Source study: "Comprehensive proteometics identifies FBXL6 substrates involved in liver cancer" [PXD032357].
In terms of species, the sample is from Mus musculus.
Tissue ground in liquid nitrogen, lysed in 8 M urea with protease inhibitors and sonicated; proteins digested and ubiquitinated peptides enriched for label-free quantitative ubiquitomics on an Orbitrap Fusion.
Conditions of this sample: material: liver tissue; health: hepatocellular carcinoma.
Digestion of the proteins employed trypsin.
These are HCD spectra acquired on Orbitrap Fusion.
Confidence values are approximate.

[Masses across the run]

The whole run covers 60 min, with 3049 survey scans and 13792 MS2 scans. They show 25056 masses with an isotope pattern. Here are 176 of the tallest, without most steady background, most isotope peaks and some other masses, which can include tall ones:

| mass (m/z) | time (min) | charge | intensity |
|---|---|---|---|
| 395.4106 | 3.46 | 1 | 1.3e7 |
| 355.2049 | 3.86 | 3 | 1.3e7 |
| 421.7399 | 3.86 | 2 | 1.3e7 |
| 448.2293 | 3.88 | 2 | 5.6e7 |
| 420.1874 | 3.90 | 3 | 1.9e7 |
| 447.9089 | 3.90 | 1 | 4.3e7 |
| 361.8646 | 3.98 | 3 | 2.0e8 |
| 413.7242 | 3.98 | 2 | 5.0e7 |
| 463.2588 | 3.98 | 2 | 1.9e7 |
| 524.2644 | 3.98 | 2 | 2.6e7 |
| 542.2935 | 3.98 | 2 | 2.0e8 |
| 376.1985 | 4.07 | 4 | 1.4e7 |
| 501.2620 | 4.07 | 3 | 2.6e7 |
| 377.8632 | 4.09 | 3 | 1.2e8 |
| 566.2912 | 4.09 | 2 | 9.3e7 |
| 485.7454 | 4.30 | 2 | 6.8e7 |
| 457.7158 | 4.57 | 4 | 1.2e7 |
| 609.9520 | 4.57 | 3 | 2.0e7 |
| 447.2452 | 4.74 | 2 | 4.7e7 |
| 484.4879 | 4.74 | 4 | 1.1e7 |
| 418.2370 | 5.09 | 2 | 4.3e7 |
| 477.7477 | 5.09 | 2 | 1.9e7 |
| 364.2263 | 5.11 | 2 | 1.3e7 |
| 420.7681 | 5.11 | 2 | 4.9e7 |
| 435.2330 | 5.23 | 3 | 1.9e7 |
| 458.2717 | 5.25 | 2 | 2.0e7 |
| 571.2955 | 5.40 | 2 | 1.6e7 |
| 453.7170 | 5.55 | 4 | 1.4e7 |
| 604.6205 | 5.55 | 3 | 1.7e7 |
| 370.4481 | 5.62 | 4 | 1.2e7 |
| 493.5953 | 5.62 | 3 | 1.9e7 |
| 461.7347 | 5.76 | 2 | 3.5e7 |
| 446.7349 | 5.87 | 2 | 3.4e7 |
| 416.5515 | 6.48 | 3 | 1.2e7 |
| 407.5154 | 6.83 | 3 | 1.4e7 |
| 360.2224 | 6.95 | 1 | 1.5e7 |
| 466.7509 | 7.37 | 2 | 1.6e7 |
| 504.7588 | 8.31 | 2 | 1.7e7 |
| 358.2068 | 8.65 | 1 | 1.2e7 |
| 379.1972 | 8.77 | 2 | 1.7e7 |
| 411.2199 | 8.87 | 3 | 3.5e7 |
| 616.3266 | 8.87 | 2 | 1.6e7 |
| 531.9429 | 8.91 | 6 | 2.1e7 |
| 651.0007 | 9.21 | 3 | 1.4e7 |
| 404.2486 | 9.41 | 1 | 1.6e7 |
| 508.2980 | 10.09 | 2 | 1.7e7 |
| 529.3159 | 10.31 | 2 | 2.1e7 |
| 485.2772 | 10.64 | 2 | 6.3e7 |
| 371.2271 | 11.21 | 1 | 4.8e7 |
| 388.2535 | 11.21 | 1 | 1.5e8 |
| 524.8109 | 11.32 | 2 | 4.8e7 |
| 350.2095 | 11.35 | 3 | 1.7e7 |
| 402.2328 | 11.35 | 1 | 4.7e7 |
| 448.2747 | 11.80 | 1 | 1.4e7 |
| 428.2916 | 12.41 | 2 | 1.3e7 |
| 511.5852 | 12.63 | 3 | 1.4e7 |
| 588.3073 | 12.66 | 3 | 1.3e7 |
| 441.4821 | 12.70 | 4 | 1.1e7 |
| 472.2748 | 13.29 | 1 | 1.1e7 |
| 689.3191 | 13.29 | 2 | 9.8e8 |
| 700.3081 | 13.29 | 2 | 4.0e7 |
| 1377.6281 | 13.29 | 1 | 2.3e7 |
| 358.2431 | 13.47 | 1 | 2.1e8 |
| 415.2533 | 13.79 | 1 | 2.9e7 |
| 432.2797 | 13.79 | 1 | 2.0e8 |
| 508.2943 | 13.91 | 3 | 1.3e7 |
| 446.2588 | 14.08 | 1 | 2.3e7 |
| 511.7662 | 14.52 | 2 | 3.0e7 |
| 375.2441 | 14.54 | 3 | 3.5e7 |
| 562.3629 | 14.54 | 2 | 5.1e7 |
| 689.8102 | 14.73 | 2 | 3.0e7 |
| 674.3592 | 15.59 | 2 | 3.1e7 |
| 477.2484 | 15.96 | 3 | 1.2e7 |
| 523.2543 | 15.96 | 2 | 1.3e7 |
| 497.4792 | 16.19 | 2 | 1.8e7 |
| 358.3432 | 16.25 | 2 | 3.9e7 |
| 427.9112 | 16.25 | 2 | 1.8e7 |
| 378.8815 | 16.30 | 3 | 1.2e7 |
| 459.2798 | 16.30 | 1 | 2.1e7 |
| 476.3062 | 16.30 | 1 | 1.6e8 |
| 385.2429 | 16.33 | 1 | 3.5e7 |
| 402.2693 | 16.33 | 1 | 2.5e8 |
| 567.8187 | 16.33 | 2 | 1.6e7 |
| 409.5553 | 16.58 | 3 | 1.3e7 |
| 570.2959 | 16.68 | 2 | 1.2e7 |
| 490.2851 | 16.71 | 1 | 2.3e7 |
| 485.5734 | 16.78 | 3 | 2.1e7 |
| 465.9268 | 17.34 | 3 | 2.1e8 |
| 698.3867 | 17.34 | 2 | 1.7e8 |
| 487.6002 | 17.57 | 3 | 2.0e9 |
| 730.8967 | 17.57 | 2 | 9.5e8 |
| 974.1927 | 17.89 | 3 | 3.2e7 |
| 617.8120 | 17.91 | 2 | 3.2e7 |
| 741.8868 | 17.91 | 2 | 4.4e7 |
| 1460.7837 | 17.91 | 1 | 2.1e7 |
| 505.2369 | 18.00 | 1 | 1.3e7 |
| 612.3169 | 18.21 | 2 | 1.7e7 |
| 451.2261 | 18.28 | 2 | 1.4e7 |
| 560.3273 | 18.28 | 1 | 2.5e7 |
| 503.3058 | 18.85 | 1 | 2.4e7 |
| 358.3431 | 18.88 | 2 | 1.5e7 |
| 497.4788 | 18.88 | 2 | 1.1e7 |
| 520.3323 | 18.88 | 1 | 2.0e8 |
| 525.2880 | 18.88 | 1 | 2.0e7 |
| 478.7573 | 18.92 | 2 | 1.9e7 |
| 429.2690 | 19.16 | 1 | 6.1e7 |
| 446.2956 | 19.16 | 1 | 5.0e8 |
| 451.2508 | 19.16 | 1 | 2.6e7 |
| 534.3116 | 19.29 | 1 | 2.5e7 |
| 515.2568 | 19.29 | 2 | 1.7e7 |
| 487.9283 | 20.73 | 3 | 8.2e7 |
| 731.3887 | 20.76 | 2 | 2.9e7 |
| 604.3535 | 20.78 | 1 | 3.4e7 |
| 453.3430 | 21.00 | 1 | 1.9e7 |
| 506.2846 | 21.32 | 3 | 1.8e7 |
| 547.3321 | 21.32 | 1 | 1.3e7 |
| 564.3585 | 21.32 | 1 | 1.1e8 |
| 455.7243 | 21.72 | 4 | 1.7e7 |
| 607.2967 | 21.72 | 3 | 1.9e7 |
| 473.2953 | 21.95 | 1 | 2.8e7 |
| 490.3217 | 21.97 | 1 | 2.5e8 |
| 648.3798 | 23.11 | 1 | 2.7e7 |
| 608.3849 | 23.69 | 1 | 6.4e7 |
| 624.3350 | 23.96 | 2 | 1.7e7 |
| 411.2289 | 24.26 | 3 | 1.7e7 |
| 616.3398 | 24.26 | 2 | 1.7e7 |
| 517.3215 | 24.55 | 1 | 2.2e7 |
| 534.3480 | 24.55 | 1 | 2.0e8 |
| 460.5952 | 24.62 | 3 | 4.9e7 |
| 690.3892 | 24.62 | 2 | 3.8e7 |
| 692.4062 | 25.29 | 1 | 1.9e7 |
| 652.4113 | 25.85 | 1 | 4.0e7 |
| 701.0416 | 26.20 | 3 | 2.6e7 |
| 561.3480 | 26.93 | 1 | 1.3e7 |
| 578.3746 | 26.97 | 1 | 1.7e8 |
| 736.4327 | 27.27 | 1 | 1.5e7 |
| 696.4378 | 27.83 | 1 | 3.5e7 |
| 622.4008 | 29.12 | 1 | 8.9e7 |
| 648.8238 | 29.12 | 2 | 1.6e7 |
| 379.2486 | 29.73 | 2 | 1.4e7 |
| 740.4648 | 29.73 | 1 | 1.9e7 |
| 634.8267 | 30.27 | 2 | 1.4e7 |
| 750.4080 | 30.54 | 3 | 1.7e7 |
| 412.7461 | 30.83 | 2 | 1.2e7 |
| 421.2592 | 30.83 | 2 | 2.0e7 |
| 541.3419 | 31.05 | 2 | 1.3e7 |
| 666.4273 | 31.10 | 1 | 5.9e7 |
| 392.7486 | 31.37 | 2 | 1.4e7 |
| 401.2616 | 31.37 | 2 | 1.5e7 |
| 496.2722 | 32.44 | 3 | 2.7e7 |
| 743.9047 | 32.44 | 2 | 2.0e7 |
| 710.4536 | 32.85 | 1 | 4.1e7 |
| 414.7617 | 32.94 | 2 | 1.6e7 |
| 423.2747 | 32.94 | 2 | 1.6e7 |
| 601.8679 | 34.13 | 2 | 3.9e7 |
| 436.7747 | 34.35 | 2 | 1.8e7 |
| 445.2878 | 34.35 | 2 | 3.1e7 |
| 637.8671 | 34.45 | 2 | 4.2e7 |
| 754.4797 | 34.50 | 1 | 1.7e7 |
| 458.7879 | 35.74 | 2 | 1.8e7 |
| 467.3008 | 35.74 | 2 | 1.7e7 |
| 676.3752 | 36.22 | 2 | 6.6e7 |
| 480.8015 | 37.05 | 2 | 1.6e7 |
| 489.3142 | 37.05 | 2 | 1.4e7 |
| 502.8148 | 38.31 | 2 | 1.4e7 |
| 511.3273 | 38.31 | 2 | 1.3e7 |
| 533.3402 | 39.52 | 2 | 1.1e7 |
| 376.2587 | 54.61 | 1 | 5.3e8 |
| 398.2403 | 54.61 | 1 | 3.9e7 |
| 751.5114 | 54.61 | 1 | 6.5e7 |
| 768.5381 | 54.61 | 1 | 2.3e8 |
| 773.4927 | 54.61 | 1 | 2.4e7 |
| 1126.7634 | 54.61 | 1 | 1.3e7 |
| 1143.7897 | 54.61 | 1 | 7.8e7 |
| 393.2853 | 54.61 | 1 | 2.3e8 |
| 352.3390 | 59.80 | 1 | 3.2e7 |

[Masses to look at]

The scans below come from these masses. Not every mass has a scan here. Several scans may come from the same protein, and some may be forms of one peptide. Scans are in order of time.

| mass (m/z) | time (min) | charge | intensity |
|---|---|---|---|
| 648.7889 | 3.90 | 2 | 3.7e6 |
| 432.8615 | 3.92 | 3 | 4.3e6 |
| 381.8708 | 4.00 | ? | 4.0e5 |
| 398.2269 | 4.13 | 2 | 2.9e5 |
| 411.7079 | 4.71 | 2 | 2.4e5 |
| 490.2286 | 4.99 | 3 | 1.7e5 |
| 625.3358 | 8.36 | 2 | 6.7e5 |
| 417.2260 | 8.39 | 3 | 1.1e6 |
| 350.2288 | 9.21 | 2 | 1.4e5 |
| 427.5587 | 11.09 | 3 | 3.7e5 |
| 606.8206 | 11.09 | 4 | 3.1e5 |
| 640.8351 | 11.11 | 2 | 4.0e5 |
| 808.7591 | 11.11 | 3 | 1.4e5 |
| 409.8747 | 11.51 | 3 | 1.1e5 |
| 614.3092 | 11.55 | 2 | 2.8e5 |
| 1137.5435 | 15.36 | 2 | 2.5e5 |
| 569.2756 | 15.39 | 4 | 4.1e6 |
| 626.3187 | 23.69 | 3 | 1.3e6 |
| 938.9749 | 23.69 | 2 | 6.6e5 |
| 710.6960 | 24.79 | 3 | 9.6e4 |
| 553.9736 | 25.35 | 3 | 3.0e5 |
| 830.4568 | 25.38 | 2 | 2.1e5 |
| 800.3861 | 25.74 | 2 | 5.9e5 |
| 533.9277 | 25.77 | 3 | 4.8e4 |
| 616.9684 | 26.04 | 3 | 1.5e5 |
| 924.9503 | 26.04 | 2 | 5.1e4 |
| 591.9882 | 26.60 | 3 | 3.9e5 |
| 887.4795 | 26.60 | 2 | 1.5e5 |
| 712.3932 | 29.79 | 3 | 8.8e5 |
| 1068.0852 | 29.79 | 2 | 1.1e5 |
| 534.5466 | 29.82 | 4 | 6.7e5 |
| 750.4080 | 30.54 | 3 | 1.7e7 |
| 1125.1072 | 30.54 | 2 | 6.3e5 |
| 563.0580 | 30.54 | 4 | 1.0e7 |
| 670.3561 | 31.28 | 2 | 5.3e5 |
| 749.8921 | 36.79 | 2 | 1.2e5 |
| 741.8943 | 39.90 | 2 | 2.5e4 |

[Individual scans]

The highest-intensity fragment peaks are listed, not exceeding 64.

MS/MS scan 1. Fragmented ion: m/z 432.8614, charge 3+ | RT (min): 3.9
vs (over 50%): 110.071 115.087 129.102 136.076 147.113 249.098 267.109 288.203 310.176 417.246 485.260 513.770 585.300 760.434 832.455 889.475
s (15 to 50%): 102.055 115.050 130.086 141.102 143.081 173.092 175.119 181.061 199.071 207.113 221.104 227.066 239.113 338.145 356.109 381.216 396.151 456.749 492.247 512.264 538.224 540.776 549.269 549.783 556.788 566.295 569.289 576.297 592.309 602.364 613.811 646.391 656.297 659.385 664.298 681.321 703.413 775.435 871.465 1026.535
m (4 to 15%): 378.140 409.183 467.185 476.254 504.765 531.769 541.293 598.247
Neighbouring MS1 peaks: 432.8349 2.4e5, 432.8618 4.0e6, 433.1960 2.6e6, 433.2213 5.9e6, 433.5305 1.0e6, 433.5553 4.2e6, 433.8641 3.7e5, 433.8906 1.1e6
Identified fragments: 102.055: a1 | 129.102: y1-H2O | 130.086: y1-NH3 | 136.076: imm(Y) | 147.113: y1 | 227.066: b2-H2O | 310.176: y2 | 356.109: b3-H2O | 381.216: y3 | 492.247: y4-NH3 | 549.269: y5-NH3 | 566.295: y5 | 598.247: b4-H2O | 664.298: y6-NH3 | 681.321: y6
Assignment: EDEK[GG]DGQAYK (prob. 99%)
From: Protein PALS2 (Pals2, Q9JLB0)

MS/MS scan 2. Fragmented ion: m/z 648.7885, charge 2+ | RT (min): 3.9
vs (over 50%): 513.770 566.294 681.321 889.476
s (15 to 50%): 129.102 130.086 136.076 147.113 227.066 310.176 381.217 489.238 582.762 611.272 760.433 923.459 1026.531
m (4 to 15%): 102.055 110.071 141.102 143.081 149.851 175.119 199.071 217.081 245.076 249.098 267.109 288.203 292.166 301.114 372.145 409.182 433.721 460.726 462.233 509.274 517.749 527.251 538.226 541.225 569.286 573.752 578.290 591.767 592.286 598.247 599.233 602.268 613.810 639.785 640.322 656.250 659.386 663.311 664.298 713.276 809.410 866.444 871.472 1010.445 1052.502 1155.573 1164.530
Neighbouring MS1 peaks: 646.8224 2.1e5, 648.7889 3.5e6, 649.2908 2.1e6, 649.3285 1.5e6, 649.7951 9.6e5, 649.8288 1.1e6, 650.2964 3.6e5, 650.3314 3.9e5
Same neutral mass as scan 1, in a different charge state and at about the same time. The peaks in common include that scan's y1, y2, y3, y5 and y6.
Identified fragments: 102.055: a1 | 129.102: y1-H2O | 130.086: y1-NH3 | 136.076: imm(Y) | 147.113: y1 | 217.081: a2 | 227.066: b2-H2O | 245.076: b2 | 292.166: y2-H2O | 301.114: internal DGQ | 310.176: y2 | 381.217: y3 | 462.233: y7++ | 509.274: y4 | 517.749: y8-H2O++ | 566.294: y5 | 598.247: b4-H2O | 599.233: b4-NH3 | 639.785: p-H2O++ | 663.311: y6-H2O | 664.298: y6-NH3 | 681.321: y6 | 713.276: b5-H2O | 923.459: y7 | 1052.502: y8
Assignment: EDEK[GG]DGQAYK (prob. 99%)
From: Protein PALS2 (Pals2, Q9JLB0)

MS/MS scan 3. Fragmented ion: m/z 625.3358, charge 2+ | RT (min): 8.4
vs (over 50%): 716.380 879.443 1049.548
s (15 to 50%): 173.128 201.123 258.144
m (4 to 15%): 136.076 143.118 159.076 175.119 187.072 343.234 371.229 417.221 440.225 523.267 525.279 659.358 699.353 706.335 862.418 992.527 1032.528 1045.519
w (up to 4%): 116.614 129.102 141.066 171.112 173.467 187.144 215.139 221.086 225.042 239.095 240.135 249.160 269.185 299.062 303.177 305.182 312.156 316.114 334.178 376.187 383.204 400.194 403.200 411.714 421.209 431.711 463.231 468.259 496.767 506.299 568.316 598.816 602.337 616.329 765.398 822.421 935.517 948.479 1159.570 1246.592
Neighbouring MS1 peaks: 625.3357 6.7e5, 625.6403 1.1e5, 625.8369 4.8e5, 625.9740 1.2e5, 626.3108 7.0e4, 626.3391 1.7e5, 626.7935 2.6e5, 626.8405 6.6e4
Identified fragments: 136.076: imm(Y) | 143.118: internal LG-CO | 171.112: internal LG | 173.128: a2 | 175.119: y1 | 201.123: b2 | 240.135: b3-H2O | 258.144: b3 | 303.177: y2 | 334.178: internal GLY | 343.234: a4 | 371.229: b4 | 400.194: y3-NH3 | 417.221: y3 | 431.711: y6-NH3++ | 440.225: y6++ | 463.231: internal YGK[GG] | 496.767: y7++ | 525.279: y8++ | 616.329: p-H2O++ | 659.358: y4 | 699.353: y5-NH3 | 716.380: y5 | 862.418: y6-NH3 | 879.443: y6 | 992.527: y7 | 1032.528: y8-NH3 | 1049.548: y8
Assignment: SLGLYGK[GG]NQR (prob. 99%)
From: Glutathione S-transferase P 1 (Gstp1, P19157) (or a close relative)

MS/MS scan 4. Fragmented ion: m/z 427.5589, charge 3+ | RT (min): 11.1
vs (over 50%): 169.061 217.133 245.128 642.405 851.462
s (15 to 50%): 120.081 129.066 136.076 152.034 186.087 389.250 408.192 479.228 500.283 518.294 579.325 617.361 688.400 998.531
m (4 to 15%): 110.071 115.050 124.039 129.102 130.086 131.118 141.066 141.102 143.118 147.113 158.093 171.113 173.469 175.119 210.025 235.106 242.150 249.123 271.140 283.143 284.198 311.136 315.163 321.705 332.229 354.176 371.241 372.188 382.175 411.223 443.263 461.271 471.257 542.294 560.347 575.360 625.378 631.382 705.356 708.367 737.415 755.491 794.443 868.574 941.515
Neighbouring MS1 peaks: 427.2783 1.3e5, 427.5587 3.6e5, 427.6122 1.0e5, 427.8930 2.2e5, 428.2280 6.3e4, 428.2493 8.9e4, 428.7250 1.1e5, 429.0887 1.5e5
Identified fragments: 120.081: imm(F) | 129.102: y1-H2O | 130.086: y1-NH3 | 136.076: imm(Y) | 143.118: internal AV-CO | 147.113: y1 | 158.093: a2 | 169.061: b2-NH3 | 171.113: internal AV | 186.087: b2 | 217.133: internal PF-CO | 235.106: internal YA | 245.128: internal PF | 283.143: b3 | 354.176: internal EK[GG]-H2O | 371.241: y2-H2O | 372.188: internal EK[GG] | 382.175: internal FYA | 389.250: y2 | 408.192: internal PFY | 471.257: internal VEK[GG] | 479.228: internal PFYA | 500.283: y3-H2O | 518.294: y3 | 542.294: internal AVEK[GG] | 617.361: y4 | 688.400: y5 | 851.462: y6 | 998.531: y7
Assignment: GQPFYAVEK[GG]K (prob. 99%)
From: Lipoma-preferred partner homolog (Lpp, Q8BFW7)

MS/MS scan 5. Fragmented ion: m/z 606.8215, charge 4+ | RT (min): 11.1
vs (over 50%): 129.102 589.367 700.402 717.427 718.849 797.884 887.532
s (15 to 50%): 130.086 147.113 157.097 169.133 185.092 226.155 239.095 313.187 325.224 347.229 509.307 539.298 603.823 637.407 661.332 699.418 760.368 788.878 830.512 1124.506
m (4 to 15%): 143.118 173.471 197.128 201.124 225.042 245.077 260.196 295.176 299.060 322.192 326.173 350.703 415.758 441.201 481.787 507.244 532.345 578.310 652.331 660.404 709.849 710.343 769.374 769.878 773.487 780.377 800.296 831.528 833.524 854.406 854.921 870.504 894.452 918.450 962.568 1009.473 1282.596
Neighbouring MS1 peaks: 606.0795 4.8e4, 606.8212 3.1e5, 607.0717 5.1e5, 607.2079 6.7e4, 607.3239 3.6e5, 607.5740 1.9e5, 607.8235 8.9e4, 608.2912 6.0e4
Identified fragments: 129.102: y1-H2O | 130.086: y1-NH3 | 147.113: y1 | 157.097: b3++ | 185.092: b2 | 197.128: y4+++ | 201.124: internal SL | 226.155: internal PK | 245.077: internal ED | 260.196: y2 | 295.176: b3-H2O | 313.187: b3 | 325.224: internal KPV | 326.173: internal PVE | 347.229: y3 | 350.703: y5-NH3++ | 415.758: y6++ | 441.201: internal PVED | 481.787: b9++ | 509.307: b5 | 539.298: b10++ | 589.367: y4 | 603.823: b11++ | 637.407: b6 | 652.331: b12-H2O++ | 661.332: b12++ | 699.418: y5-H2O | 700.402: y5-NH3 | 709.849: b13-H2O++ | 710.343: b13-NH3++ | 717.427: y5 | 718.849: b13++ | 760.368: b14-H2O++ | 769.374: b14++ | 769.878: b14++ M+1 | 788.878: b15-H2O++ | 797.884: b15++ | 830.512: y6 | 833.524: b8 | 870.504: y7-NH3 | 887.532: y7 | 918.450: b17++ | 962.568: b9
Assignment: SPKPVKPVEDEDDTGLQK[GG]SLK (prob. 99%)
From: Protocadherin 1 (Pcdh1, F7BJK1)

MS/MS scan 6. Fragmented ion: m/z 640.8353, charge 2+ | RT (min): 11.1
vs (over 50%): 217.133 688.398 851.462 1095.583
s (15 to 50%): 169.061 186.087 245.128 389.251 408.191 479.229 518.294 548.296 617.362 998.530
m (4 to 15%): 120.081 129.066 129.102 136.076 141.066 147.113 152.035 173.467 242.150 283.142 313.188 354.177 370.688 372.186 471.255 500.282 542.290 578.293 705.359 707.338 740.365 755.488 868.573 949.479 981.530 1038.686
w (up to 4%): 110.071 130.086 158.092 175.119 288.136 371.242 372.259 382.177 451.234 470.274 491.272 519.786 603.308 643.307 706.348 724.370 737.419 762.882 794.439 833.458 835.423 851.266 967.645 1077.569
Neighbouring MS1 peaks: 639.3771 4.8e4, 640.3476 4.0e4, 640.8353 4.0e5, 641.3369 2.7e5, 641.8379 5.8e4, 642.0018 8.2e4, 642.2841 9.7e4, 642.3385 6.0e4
Same neutral mass as scan 4, in a different charge state and at about the same time. Shared peaks include scan 4's b3, y1, y2, y3, y4, y5, y6 and y7.
Identified fragments: 120.081: imm(F) | 129.102: y1-H2O | 130.086: y1-NH3 | 136.076: imm(Y) | 147.113: y1 | 158.092: a2 | 169.061: b2-NH3 | 186.087: b2 | 217.133: internal PF-CO | 245.128: internal PF | 283.142: b3 | 354.177: internal EK[GG]-H2O | 371.242: y2-H2O | 372.186: internal EK[GG] | 382.177: internal FYA | 389.251: y2 | 408.191: internal PFY | 471.255: internal VEK[GG] | 479.229: internal PFYA | 500.282: y3-H2O | 518.294: y3 | 542.290: internal AVEK[GG] | 548.296: y8++ | 617.362: y4 | 688.398: y5 | 707.338: internal PFYAVE | 833.458: y6-H2O | 851.462: y6 | 998.530: y7 | 1077.569: y8-H2O | 1095.583: y8
Assignment: GQPFYAVEK[GG]K (prob. 99%)
From: Lipoma-preferred partner homolog (Lpp, Q8BFW7)

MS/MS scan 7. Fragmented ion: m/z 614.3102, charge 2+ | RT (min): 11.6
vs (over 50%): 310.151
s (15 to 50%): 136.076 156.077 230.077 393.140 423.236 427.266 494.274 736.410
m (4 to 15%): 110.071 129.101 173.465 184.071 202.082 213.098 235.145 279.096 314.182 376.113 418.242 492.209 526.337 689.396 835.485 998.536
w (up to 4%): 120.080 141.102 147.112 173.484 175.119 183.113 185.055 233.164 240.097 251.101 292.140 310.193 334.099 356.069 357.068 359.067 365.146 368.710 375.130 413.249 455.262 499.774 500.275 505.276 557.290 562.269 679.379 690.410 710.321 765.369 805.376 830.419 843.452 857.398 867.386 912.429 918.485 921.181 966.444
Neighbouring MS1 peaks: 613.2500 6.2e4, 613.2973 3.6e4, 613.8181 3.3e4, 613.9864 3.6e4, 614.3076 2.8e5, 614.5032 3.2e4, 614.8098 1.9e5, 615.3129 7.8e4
Identified fragments: 110.071: imm(H) | 136.076: imm(Y) | 156.077: y1 | 202.082: a2 | 213.098: y2 | 230.077: b2 | 251.101: internal DY-CO | 279.096: internal DY | 292.140: y3-H2O | 310.151: y3 | 314.182: internal K[GG]A | 365.146: a3 | 368.710: y6++ | 375.130: b3-H2O | 376.113: b3-NH3 | 393.140: b3 | 413.249: internal VK[GG]A | 418.242: y7++ | 423.236: y4 | 427.266: internal K[GG]AL | 492.209: b4 | 494.274: y5 | 499.774: y8++ | 500.275: y8++ M+1 | 505.276: internal YVK[GG] | 526.337: internal VK[GG]AL | 557.290: y9++ | 736.410: y6 | 805.376: b6 | 835.485: y7 | 998.536: y8
Assignment: NDYVK[GG]ALPGH (prob. 99%)
From: Glutathione S-transferase P 1 (Gstp1, P19157) (or a close relative)

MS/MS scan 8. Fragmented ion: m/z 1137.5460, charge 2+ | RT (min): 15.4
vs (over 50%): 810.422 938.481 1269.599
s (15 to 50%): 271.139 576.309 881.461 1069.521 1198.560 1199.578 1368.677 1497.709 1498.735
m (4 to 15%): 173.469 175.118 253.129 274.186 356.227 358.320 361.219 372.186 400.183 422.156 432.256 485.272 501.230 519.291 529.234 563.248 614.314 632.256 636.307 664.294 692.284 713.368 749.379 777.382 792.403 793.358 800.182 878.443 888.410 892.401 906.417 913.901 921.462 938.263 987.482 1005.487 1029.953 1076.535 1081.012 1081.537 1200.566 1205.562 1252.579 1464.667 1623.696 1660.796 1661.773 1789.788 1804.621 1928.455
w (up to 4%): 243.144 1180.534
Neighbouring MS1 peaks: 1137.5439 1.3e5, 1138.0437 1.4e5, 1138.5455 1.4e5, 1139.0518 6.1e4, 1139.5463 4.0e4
Identified fragments: 175.118: y1 | 274.186: y2 | 356.227: b2 | 361.219: y3 | 372.186: internal K[GG]E | 422.156: internal EEY | 432.256: y4 | 485.272: b3 | 501.230: internal K[GG]EE | 519.291: y5 | 576.309: y6 | 614.314: b4 | 664.294: internal K[GG]EEY | 713.368: y7 | 749.379: a5 | 777.382: b5 | 792.403: y8-H2O | 810.422: y8 | 881.461: y9 | 888.410: b6-H2O | 906.417: b6 | 921.462: y10-NH3 | 938.481: y10 | 987.482: b7-H2O | 1005.487: b7 | 1069.521: y11 | 1076.535: b8 | 1081.012: y19++ | 1198.560: y12 | 1205.562: b9 | 1252.579: y13-NH3 | 1269.599: y13 | 1368.677: y14 | 1464.667: b12 | 1497.709: y15
Assignment: IK[GG]EEYEVAEMGAPHGSASVR (prob. 99%)
From: Interferon-induced transmembrane protein 3 (Ifitm3, Q9CQW9)

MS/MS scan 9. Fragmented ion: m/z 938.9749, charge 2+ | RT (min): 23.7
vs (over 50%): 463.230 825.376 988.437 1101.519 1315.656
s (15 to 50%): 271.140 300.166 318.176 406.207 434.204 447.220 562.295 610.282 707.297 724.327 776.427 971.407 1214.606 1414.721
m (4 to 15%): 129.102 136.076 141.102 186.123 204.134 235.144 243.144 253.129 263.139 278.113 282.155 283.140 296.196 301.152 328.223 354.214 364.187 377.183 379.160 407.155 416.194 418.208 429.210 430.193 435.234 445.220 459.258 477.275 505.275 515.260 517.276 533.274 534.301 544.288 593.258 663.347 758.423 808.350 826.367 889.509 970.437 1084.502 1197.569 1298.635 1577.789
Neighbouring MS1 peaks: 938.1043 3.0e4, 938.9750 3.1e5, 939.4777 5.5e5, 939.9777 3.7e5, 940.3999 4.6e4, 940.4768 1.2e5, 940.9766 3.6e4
Identified fragments: 129.102: y1-H2O | 136.076: imm(Y) | 186.123: y2-H2O | 204.134: y2 | 235.144: internal YV-CO | 263.139: internal YV | 278.113: internal NY | 282.155: b2-H2O | 283.140: b2-NH3 | 300.166: b2 | 301.152: y3-NH3 | 318.176: y3 | 328.223: internal TLI | 364.187: internal YVT | 379.160: internal YTN | 406.207: internal K[GG]Y | 407.155: internal NYE | 429.210: y4-H2O | 430.193: y4-NH3 | 435.234: a3 | 445.220: b3-H2O | 447.220: y4 | 463.230: b3 | 477.275: internal YVTL | 505.275: internal K[GG]YV | 534.301: a4 | 544.288: b4-H2O | 562.295: b4 | 593.258: y5-NH3 | 610.282: y5 | 663.347: b5 | 707.297: y6-NH3 | 724.327: y6 | 758.423: b6-H2O | 776.427: b6 | 808.350: y7-NH3 | 825.376: y7 | 889.509: b7 | 970.437: y8-H2O | 971.407: y8-NH3 | 988.437: y8 | 1084.502: y9-NH3 | 1101.519: y9 | 1197.569: y10-NH3 | 1214.606: y10 | 1298.635: y11-NH3 | 1315.656: y11 | 1414.721: y12 | 1577.789: y13
Assignment: GK[GG]YVTLIYTNYENGK (prob. 99%)
From: Glutathione S-transferase P 1 (Gstp1, P19157)

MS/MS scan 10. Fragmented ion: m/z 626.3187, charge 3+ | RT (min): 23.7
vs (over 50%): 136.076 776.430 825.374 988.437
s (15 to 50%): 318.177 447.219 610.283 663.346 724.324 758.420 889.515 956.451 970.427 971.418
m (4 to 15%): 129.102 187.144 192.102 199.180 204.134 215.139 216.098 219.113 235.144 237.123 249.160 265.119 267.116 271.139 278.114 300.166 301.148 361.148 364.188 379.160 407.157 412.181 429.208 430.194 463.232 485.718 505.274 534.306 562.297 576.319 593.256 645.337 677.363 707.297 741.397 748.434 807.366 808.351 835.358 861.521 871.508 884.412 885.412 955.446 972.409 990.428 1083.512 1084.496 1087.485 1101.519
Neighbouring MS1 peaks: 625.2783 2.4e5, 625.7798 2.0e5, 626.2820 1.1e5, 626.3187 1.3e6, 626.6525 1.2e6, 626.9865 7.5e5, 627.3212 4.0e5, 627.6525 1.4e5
The same neutral mass as scan 9, at another charge and at about the same time. Shared peaks include scan 9's y2, y3, y4, y5, y6, y7, y8 and y9.
Identified fragments: 129.102: y1-H2O | 136.076: imm(Y) | 187.144: internal TL-CO | 204.134: y2 | 215.139: internal TL | 216.098: internal TN | 237.123: internal YT-CO | 265.119: internal YT | 278.114: internal NY | 300.166: b2 | 301.148: y3-NH3 | 318.177: y3 | 361.148: internal YTN-H2O | 364.188: internal YVT | 379.160: internal YTN | 407.157: internal NYE | 429.208: y4-H2O | 430.194: y4-NH3 | 447.219: y4 | 463.232: b3 | 485.718: y8-H2O++ | 505.274: internal K[GG]YV | 534.306: a4 | 562.297: b4 | 593.256: y5-NH3 | 610.283: y5 | 645.337: b5-H2O | 663.346: b5 | 707.297: y6-NH3 | 724.324: y6 | 748.434: a6 | 758.420: b6-H2O | 776.430: b6 | 807.366: y7-H2O | 808.351: y7-NH3 | 825.374: y7 | 861.521: a7 | 871.508: b7-H2O | 889.515: b7 | 970.427: y8-H2O | 971.418: y8-NH3 | 988.437: y8 | 1083.512: y9-H2O | 1084.496: y9-NH3 | 1101.519: y9
Assignment: GK[GG]YVTLIYTNYENGK (prob. 99%)
From: Glutathione S-transferase P 1 (Gstp1, P19157)

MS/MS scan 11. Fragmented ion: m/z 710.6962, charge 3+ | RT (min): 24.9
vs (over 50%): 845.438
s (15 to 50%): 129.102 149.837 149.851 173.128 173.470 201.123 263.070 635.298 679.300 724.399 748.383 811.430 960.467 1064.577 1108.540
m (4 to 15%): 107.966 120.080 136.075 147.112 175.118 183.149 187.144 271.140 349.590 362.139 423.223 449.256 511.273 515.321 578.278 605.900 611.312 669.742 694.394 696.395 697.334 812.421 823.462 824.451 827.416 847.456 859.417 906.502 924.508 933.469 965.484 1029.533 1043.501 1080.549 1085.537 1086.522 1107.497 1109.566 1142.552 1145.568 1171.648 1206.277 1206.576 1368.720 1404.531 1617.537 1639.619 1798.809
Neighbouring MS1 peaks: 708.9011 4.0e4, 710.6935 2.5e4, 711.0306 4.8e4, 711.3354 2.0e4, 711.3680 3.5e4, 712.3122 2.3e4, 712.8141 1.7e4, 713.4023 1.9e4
Identified fragments: 129.102: y1-H2O | 147.112: y1 | 173.128: a2 | 201.123: b2 | 362.139: internal VM[Oxidation]D | 423.223: y9++ | 578.278: y6 | 611.312: internal PK[GG]GVD | 635.298: y7 | 696.395: b6 | 724.399: internal PK[GG]GVDI | 748.383: y8 | 811.430: b7 | 827.416: y9-H2O | 845.438: y9 | 906.502: b8-H2O | 924.508: b8 | 960.467: y10 | 965.484: y18++ | 1043.501: y11-CH4SO | 1107.497: y11 | 1206.576: y12
Assignment: ISPK[GG]GVDIVM[Oxidation]DPLGGSDTAK (prob. 99%)
From: Synaptic vesicle membrane protein VAT-1 homolog (Vat1, Q62465)

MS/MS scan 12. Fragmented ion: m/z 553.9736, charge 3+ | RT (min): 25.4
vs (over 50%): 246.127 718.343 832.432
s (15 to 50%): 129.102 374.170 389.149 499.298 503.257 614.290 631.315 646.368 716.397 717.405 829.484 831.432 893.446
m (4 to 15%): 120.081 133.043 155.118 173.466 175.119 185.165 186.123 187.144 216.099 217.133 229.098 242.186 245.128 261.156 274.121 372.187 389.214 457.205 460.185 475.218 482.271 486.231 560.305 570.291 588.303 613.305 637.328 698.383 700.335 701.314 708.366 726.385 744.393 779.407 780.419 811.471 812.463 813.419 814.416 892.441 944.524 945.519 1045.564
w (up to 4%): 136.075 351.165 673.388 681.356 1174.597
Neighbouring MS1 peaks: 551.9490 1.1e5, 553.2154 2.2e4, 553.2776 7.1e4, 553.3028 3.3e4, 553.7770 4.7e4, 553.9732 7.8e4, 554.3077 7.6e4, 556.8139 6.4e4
Identified fragments: 120.081: imm(F) | 129.102: y1-H2O | 186.123: y2-H2O | 242.186: b2 | 261.156: y3 | 351.165: y7-NH3++ | 372.187: y4-NH3 | 374.170: internal PFE | 389.214: y4 | 475.218: internal PFET | 486.231: y5-NH3 | 503.257: y5 | 588.303: internal PFETL | 614.290: y6-NH3 | 631.315: y6 | 698.383: b6-H2O | 700.335: y7-H2O | 716.397: b6 | 718.343: y7 | 811.471: b7-H2O | 813.419: y8-H2O | 829.484: b7 | 831.432: y8 | 1045.564: y10 | 1174.597: y11
Assignment: LKPFETLLSQNQGGK (prob. 99%)
From: Glutathione S-transferase P 1 (Gstp1, P19157) (or a close relative)

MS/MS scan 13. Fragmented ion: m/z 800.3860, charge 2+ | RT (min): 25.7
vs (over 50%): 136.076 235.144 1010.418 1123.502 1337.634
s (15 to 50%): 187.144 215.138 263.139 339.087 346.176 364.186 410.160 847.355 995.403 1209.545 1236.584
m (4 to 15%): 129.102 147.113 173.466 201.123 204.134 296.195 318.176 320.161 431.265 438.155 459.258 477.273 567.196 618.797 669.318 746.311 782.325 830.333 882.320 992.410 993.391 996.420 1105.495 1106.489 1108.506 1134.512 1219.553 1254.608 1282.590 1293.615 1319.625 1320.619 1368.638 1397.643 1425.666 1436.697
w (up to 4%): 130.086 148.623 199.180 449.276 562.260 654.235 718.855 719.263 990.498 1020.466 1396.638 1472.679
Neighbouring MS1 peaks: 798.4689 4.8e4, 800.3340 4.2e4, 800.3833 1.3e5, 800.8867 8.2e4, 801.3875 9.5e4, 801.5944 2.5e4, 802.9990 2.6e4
Identified fragments: 129.102: y1-H2O | 130.086: y1-NH3 | 136.076: imm(Y) | 147.113: y1 | 187.144: internal TL-CO | 201.123: internal VT | 204.134: y2 | 215.138: internal TL | 235.144: a2 | 263.139: b2 | 318.176: y3 | 346.176: b3-H2O | 364.186: b3 | 449.276: a4 | 459.258: b4-H2O | 477.273: b4 | 562.260: y9++ | 618.797: y10++ | 669.318: y11++ | 718.855: y12++ | 746.311: y6 | 830.333: y7-NH3 | 847.355: y7 | 992.410: y8-H2O | 993.391: y8-NH3 | 1010.418: y8 | 1105.495: y9-H2O | 1123.502: y9 | 1219.553: y10-NH3 | 1236.584: y10 | 1254.608: a10 | 1282.590: b10 | 1319.625: y11-H2O | 1320.619: y11-NH3 | 1337.634: y11 | 1368.638: a11 | 1396.638: b11 | 1397.643: b11 M+1 | 1436.697: y12
Assignment: YVTLIYTNYENGK with a sodium ion in place of a proton (+21.982 Da); the site is not settled (prob. 90%)
From: Glutathione S-transferase P 1 (Gstp1, P19157)

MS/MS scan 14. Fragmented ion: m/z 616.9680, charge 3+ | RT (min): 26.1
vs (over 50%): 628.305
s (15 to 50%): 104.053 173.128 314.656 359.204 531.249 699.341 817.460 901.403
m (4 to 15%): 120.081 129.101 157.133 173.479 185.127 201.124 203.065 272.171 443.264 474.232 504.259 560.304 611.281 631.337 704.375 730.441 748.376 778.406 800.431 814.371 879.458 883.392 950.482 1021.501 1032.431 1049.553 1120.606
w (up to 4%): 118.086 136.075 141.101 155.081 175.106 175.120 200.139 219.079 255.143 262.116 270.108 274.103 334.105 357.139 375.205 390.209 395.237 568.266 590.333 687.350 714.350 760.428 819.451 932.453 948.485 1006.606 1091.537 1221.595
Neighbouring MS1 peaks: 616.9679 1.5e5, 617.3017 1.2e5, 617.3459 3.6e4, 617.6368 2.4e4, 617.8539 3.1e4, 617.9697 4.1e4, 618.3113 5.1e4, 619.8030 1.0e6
Identified fragments: 104.053: imm(M) | 120.081: imm(F) | 155.081: internal PG | 173.128: a2 | 175.120: y1 | 201.124: b2 | 203.065: internal SD | 219.079: internal MS | 255.143: y2-NH3 | 262.116: internal FN | 270.108: internal PGD | 272.171: y2 | 274.103: internal SDA | 314.656: y6++ | 334.105: internal MSD | 357.139: internal PGDS | 359.204: y3 | 375.205: internal FNL | 443.264: b3 | 474.232: y4 | 504.259: internal K[GG]FN | 531.249: y5 | 590.333: b4 | 611.281: y6-NH3 | 628.305: y6 | 687.350: b5-NH3 | 699.341: y7 | 704.375: b5 | 800.431: b6-NH3 | 814.371: y8 | 817.460: b6 | 883.392: y9-H2O | 901.403: y9 | 948.485: b7 | 1032.431: y10 | 1221.595: b10
Assignment: SLK[GG]FNLMSDAPGDSPR (prob. 99%)
From: Protocadherin 1 (Pcdh1, F7BJK1)

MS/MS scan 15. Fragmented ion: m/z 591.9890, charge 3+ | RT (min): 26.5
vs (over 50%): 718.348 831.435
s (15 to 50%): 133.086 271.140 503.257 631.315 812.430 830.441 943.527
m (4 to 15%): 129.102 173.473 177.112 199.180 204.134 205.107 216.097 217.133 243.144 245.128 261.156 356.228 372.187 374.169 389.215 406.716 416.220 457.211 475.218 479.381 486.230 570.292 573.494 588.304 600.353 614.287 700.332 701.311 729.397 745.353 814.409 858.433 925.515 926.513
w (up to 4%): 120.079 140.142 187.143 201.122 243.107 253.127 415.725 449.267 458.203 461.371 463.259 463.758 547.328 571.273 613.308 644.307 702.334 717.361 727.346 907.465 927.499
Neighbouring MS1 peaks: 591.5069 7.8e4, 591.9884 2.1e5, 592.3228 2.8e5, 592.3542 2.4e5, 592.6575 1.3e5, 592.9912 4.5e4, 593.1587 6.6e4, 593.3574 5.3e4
Compared with scan 12, this peptide measures about 114.05 Da heavier. Shared peaks include scan 12's y3, y4, y5, y6, y7 and y8. Shifted by that mass: that scan's b2 to 356.228, b6 to 830.441, b7 to 943.527.
Identified fragments: 120.079: imm(F) | 129.102: y1-H2O | 201.122: internal LS | 204.134: y2 | 216.097: internal SQ | 217.133: internal PF-CO | 243.107: internal QN | 243.144: y3-H2O | 245.128: internal PF | 261.156: y3 | 356.228: b2 | 372.187: y4-NH3 | 374.169: internal PFE | 389.215: y4 | 406.716: b6-H2O++ | 415.725: b6++ | 416.220: y8++ | 458.203: internal SQNQ | 463.259: b7-H2O++ | 463.758: b7-NH3++ | 475.218: internal PFET | 486.230: y5-NH3 | 503.257: y5 | 588.304: internal PFETL | 600.353: b4 | 614.287: y6-NH3 | 631.315: y6 | 700.332: y7-H2O | 718.348: y7 | 729.397: b5 | 812.430: b6-H2O | 814.409: y8-NH3 | 830.441: b6 | 831.435: y8 | 925.515: b7-H2O | 927.499: y9-NH3 | 943.527: b7
Assignment: LK[GG]PFETLLSQNQGGK (prob. 99%)
From: Glutathione S-transferase P 1 (Gstp1, P19157) (or a close relative)

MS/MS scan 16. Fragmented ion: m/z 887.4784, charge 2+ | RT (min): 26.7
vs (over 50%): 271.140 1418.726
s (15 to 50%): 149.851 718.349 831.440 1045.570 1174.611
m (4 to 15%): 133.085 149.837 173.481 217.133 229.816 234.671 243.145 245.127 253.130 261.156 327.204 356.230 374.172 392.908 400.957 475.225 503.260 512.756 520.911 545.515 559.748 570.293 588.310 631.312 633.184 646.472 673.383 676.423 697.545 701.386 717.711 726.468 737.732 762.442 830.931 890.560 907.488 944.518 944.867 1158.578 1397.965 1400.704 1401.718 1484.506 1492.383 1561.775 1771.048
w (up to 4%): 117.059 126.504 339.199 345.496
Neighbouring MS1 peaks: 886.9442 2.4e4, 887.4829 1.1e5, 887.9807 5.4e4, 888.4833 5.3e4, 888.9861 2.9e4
The same neutral mass as scan 15, at another charge and at about the same time. Recurring here: scan 15's b2, y3, y5, y6, y7 and y8.
Identified fragments: 217.133: internal PF-CO | 243.145: y3-H2O | 245.127: internal PF | 261.156: y3 | 339.199: b2-NH3 | 356.230: b2 | 374.172: internal PFE | 503.260: y5 | 631.312: y6 | 701.386: internal PFETLL | 718.349: y7 | 830.931: y14++ | 831.440: y8 | 944.518: y9 | 1045.570: y10 | 1174.611: y11 | 1400.704: y13-H2O | 1401.718: y13-NH3 | 1418.726: y13
Assignment: LK[GG]PFETLLSQNQGGK (prob. 99%)
From: Glutathione S-transferase P 1 (Gstp1, P19157) (or a close relative)

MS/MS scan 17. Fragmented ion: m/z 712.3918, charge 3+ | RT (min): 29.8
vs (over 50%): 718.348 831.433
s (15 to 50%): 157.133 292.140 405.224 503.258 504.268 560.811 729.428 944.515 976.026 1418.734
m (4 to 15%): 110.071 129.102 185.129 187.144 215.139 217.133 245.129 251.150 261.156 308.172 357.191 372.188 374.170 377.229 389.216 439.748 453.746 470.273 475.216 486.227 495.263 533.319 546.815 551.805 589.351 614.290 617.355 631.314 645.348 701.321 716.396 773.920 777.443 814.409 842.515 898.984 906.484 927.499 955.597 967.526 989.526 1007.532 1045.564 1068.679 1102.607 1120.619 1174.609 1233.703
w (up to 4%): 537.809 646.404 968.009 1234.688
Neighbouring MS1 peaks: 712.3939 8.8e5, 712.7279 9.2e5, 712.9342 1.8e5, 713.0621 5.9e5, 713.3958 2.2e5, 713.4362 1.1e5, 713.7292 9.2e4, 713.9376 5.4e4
Relative to scan 12, the neutral mass is about 475.25 Da heavier. Recurring here: scan 12's y3, y4, y5, y6, y7, y8, y10 and y11.
Identified fragments: 110.071: imm(H) | 129.102: y1-H2O | 157.133: a2 | 185.129: b2 | 187.144: internal TL-CO | 215.139: internal TL | 217.133: internal PF-CO | 245.129: internal PF | 251.150: internal HL | 261.156: y3 | 292.140: internal PGH | 308.172: internal GHL | 372.188: y4-NH3 | 374.170: internal PFE | 389.216: y4 | 405.224: internal LPGH | 475.216: internal PFET | 486.227: y5-NH3 | 503.258: y5 | 533.319: internal PGHLK | 589.351: b6 | 614.290: y6-NH3 | 631.314: y6 | 701.321: y7-NH3 | 718.348: y7 | 773.920: y14++ | 814.409: y8-NH3 | 831.433: y8 | 898.984: y16++ | 927.499: y17++ | 944.515: y9 | 976.026: y18++ | 1045.564: y10 | 1174.609: y11 | 1418.734: y13
Assignment: ALPGHLKPFETLLSQNQGGK (prob. 99%)
From: Glutathione S-transferase P 1 (Gstp1, P19157) (or a close relative)

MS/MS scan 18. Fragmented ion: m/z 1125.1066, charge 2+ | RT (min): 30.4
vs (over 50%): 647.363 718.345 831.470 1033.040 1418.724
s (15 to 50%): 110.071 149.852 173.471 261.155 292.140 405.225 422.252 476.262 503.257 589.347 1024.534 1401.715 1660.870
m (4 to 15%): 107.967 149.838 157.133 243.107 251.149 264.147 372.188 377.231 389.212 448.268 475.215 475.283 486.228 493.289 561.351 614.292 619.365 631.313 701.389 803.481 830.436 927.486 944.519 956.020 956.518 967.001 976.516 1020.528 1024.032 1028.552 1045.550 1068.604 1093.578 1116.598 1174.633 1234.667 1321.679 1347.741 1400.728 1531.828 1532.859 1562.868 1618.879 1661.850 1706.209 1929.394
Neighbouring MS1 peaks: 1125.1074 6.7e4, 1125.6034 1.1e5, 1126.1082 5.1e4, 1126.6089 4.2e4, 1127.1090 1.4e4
Relative to scan 17, this peptide measures about 114.05 Da heavier. Shared peaks include scan 17's y3, y4, y5, y6, y7, y9, y10 and y13. Moved by the same mass, divided by the ion's charge: scan 17's y16++ to 956.020, y18++ to 1033.040.
Identified fragments: 110.071: imm(H) | 157.133: a2 | 243.107: internal QN | 251.149: internal HL | 261.155: y3 | 292.140: internal PGH | 372.188: y4-NH3 | 389.212: y4 | 405.225: internal LPGH | 448.268: a5 | 475.215: internal PFET | 476.262: b5 | 486.228: y5-NH3 | 493.289: internal HLK[GG] | 503.257: y5 | 561.351: a6 | 589.347: b6 | 614.292: y6-NH3 | 631.313: y6 | 647.363: internal PGHLK[GG] | 701.389: b12-NH3++ | 718.345: y7 | 803.481: a7 | 831.470: b7 | 927.486: y9-NH3 | 944.519: y9 | 956.020: y16++ | 956.518: y16++ M+1 | 1024.032: y18-H2O++ | 1024.534: y18-NH3++ | 1028.552: y10-NH3 | 1033.040: y18++ | 1045.550: y10 | 1116.598: p-NH3++ | 1321.679: y12 | 1400.728: y13-H2O | 1401.715: y13-NH3 | 1418.724: y13 | 1618.879: b14 | 1660.870: y14
Assignment: ALPGHLK[GG]PFETLLSQNQGGK (prob. 99%)
From: Glutathione S-transferase P 1 (Gstp1, P19157) (or a close relative)

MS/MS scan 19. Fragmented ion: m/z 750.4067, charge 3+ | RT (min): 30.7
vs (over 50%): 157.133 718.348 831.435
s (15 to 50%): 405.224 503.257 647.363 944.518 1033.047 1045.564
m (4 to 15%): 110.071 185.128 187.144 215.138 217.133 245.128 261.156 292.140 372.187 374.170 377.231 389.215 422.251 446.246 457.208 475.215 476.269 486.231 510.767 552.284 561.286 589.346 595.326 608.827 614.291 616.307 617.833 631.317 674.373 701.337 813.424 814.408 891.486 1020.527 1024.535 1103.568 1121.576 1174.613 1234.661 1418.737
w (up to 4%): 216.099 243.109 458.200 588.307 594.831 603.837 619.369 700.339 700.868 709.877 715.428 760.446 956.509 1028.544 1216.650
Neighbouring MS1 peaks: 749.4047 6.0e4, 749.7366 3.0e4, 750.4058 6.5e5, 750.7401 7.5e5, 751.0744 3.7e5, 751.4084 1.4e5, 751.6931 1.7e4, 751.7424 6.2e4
Same neutral mass as scan 18, at another charge and at about the same time. The peaks in common include that scan's y4, y5, y6, y7, y9, y10, y13 and y18++.
Identified fragments: 110.071: imm(H) | 157.133: a2 | 185.128: b2 | 187.144: internal TL-CO | 215.138: internal TL | 216.099: internal SQ | 217.133: internal PF-CO | 243.109: internal QN | 245.128: internal PF | 261.156: y3 | 292.140: internal PGH | 372.187: y4-NH3 | 374.170: internal PFE | 389.215: y4 | 405.224: internal LPGH | 458.200: internal SQNQ | 476.269: b5 | 486.231: y5-NH3 | 503.257: y5 | 588.307: internal PFETL | 589.346: b6 | 614.291: y6-NH3 | 616.307: internal K[GG]PFE | 631.317: y6 | 647.363: internal PGHLK[GG] | 700.339: y7-H2O | 700.868: y13-H2O++ | 709.877: y13++ | 718.348: y7 | 813.424: y8-H2O | 814.408: y8-NH3 | 831.435: y8 | 944.518: y9 | 1024.535: y18-NH3++ | 1028.544: y10-NH3 | 1033.047: y18++ | 1045.564: y10 | 1174.613: y11 | 1418.737: y13
Assignment: ALPGHLK[GG]PFETLLSQNQGGK (prob. 99%)
From: Glutathione S-transferase P 1 (Gstp1, P19157) (or a close relative)

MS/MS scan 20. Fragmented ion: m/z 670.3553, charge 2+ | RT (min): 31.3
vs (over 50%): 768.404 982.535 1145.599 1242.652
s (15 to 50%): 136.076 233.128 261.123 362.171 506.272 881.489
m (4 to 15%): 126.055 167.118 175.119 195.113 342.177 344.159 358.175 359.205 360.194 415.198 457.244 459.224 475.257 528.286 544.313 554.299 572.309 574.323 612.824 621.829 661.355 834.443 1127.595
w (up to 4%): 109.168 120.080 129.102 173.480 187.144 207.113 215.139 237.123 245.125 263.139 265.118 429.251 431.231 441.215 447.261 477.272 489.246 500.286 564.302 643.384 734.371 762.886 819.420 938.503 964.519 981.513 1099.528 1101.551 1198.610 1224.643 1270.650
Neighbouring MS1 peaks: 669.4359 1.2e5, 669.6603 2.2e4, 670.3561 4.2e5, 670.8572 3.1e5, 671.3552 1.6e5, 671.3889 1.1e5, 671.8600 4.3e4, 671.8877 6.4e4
Identified fragments: 120.080: imm(F) | 136.076: imm(Y) | 167.118: a2 | 175.119: y1 | 187.144: internal TI-CO | 195.113: b2 | 215.139: internal TI | 233.128: internal PY-CO | 237.123: internal YT-CO | 245.125: y2-NH3 | 261.123: internal PY | 263.139: internal VY | 265.118: internal YT | 342.177: y3-NH3 | 344.159: internal PYT-H2O | 358.175: b3 | 359.205: y3 | 362.171: internal PYT | 431.231: a4 | 441.215: b4-H2O | 459.224: b4 | 475.257: internal PYTI | 477.272: internal YTIV | 489.246: y4-NH3 | 506.272: y4 | 544.313: a5 | 554.299: b5-H2O | 564.302: y9-H2O++ | 572.309: b5 | 574.323: internal PYTIV | 612.824: y10-H2O++ | 621.829: y10++ | 661.355: p-H2O++ | 768.404: y6 | 834.443: b7 | 881.489: y7 | 964.519: y8-H2O | 981.513: b8 | 982.535: y8 | 1127.595: y9-H2O | 1145.599: y9 | 1224.643: y10-H2O | 1242.652: y10
Assignment: PPYTIVYFPSR (prob. 99%)
From: a variant or close relative of Glutathione S-transferase P 1 (Gstp1, P19157)

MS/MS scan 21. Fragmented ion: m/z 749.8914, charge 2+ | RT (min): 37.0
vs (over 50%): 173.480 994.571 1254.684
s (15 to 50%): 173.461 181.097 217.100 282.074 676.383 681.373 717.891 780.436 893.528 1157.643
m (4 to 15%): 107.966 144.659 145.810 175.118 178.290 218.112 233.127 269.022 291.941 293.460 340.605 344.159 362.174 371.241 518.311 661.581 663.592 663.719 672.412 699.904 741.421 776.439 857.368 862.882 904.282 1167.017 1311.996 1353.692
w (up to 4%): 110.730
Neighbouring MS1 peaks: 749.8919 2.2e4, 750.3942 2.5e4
Identified fragments: 175.118: y1 | 181.097: b2-CH4SO | 217.100: a2 | 344.159: internal PYT-H2O | 362.174: internal PYT | 371.241: y3 | 518.311: y4 | 676.383: y11++ | 681.373: y5 | 717.891: p-CH4SO++ | 780.436: y6 | 893.528: y7 | 994.571: y8 | 1157.643: y9 | 1254.684: y10
Assignment: M[Oxidation]PPYTIVYFPVR (prob. 99%)
From: Glutathione S-transferase P 1 (Gstp1, P19157)

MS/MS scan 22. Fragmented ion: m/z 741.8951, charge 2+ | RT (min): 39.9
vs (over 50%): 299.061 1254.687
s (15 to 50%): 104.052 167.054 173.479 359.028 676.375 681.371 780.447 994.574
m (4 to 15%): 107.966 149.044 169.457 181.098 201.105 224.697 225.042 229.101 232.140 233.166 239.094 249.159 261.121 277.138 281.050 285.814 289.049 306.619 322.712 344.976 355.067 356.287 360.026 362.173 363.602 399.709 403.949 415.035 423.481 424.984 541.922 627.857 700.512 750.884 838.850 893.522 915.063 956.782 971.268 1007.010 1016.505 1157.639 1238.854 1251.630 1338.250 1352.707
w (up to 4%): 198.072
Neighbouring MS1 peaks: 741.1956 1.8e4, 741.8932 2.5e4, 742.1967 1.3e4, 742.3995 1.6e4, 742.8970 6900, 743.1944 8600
Compared with scan 21, the neutral mass is about 15.99 Da lighter. The peaks in common include scan 21's y5, y6, y7, y8, y9, y10 and y11++.
Identified fragments: 104.052: imm(M) | 201.105: a2 | 229.101: b2 | 362.173: internal PYT | 627.857: y10++ | 676.375: y11++ | 681.371: y5 | 780.447: y6 | 893.522: y7 | 994.574: y8 | 1157.639: y9 | 1254.687: y10
Assignment: MPPYTIVYFPVR (prob. 99%)
From: Glutathione S-transferase P 1 (Gstp1, P19157)

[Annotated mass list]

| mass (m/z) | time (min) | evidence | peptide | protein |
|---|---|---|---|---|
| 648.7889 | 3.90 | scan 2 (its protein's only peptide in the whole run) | EDEK[GG]DGQAYK | Pals2 (rests on one peptide) |
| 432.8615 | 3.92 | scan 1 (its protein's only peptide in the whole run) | EDEK[GG]DGQAYK | Pals2 (rests on one peptide) |
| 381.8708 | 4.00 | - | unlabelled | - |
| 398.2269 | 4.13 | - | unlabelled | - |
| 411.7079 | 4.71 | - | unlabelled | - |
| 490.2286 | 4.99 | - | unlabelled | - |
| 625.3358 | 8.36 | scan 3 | SLGLYGK[GG]NQR | Gstp1 (or a close relative) |
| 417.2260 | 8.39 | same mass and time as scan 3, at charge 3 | SLGLYGK[GG]NQR | Gstp1 (or a close relative) |
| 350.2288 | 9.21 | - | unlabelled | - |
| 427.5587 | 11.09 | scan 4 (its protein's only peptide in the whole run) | GQPFYAVEK[GG]K | Lpp (rests on one peptide) |
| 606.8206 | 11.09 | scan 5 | SPKPVKPVEDEDDTGLQK[GG]SLK | Pcdh1 |
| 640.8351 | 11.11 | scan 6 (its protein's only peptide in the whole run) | GQPFYAVEK[GG]K | Lpp (rests on one peptide) |
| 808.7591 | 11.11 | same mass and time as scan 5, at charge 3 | SPKPVKPVEDEDDTGLQK[GG]SLK | Pcdh1 |
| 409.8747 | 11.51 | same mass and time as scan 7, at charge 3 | NDYVK[GG]ALPGH | Gstp1 (or a close relative) |
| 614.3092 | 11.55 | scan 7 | NDYVK[GG]ALPGH | Gstp1 (or a close relative) |
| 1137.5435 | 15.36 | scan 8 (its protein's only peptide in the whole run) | IK[GG]EEYEVAEMGAPHGSASVR | Ifitm3 (rests on one peptide) |
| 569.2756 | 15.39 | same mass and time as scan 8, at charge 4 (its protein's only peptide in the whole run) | IK[GG]EEYEVAEMGAPHGSASVR | Ifitm3 (rests on one peptide) |
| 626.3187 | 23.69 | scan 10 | GK[GG]YVTLIYTNYENGK | Gstp1 |
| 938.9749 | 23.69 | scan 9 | GK[GG]YVTLIYTNYENGK | Gstp1 |
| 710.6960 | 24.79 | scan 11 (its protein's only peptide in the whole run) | ISPK[GG]GVDIVM[Oxidation]DPLGGSDTAK | Vat1 (rests on one peptide) |
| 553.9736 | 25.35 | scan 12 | LKPFETLLSQNQGGK | Gstp1 (or a close relative) |
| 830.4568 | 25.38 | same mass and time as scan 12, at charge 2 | LKPFETLLSQNQGGK | Gstp1 (or a close relative) |
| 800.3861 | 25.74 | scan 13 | YVTLIYTNYENGK with a sodium ion in place of a proton (+21.982 Da) (unlocalised) | Gstp1 |
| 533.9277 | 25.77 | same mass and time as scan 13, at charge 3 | YVTLIYTNYENGK with a sodium ion in place of a proton (+21.982 Da) (unlocalised) | Gstp1 |
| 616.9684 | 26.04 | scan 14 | SLK[GG]FNLMSDAPGDSPR | Pcdh1 |
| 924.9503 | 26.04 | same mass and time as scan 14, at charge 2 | SLK[GG]FNLMSDAPGDSPR | Pcdh1 |
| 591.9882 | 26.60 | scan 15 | LK[GG]PFETLLSQNQGGK | Gstp1 (or a close relative) |
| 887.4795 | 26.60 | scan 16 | LK[GG]PFETLLSQNQGGK | Gstp1 (or a close relative) |
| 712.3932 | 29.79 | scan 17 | ALPGHLKPFETLLSQNQGGK | Gstp1 (or a close relative) |
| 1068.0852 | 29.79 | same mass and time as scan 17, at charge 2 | ALPGHLKPFETLLSQNQGGK | Gstp1 (or a close relative) |
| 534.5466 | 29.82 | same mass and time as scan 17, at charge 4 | ALPGHLKPFETLLSQNQGGK | Gstp1 (or a close relative) |
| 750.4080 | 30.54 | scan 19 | ALPGHLK[GG]PFETLLSQNQGGK | Gstp1 (or a close relative) |
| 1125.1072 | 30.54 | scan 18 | ALPGHLK[GG]PFETLLSQNQGGK | Gstp1 (or a close relative) |
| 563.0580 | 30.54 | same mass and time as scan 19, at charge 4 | ALPGHLK[GG]PFETLLSQNQGGK | Gstp1 (or a close relative) |
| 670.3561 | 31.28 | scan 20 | PPYTIVYFPSR | a variant or close relative of Gstp1 |
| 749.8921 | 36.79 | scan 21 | M[Oxidation]PPYTIVYFPVR | Gstp1 |
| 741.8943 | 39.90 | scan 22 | MPPYTIVYFPVR | Gstp1 |

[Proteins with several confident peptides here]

- Scans 3, 7, 9, 10, 12, 13, 15, 16, 17, 18, 19, 20, 21 and 22: 8 peptides of Glutathione S-transferase P 1 (Gstp1, P19157) or of its close relatives.
- Scans 5 and 14: 2 peptides of Protocadherin 1 (Pcdh1, F7BJK1). These scans cover residues 757-790 of its 1077 residues.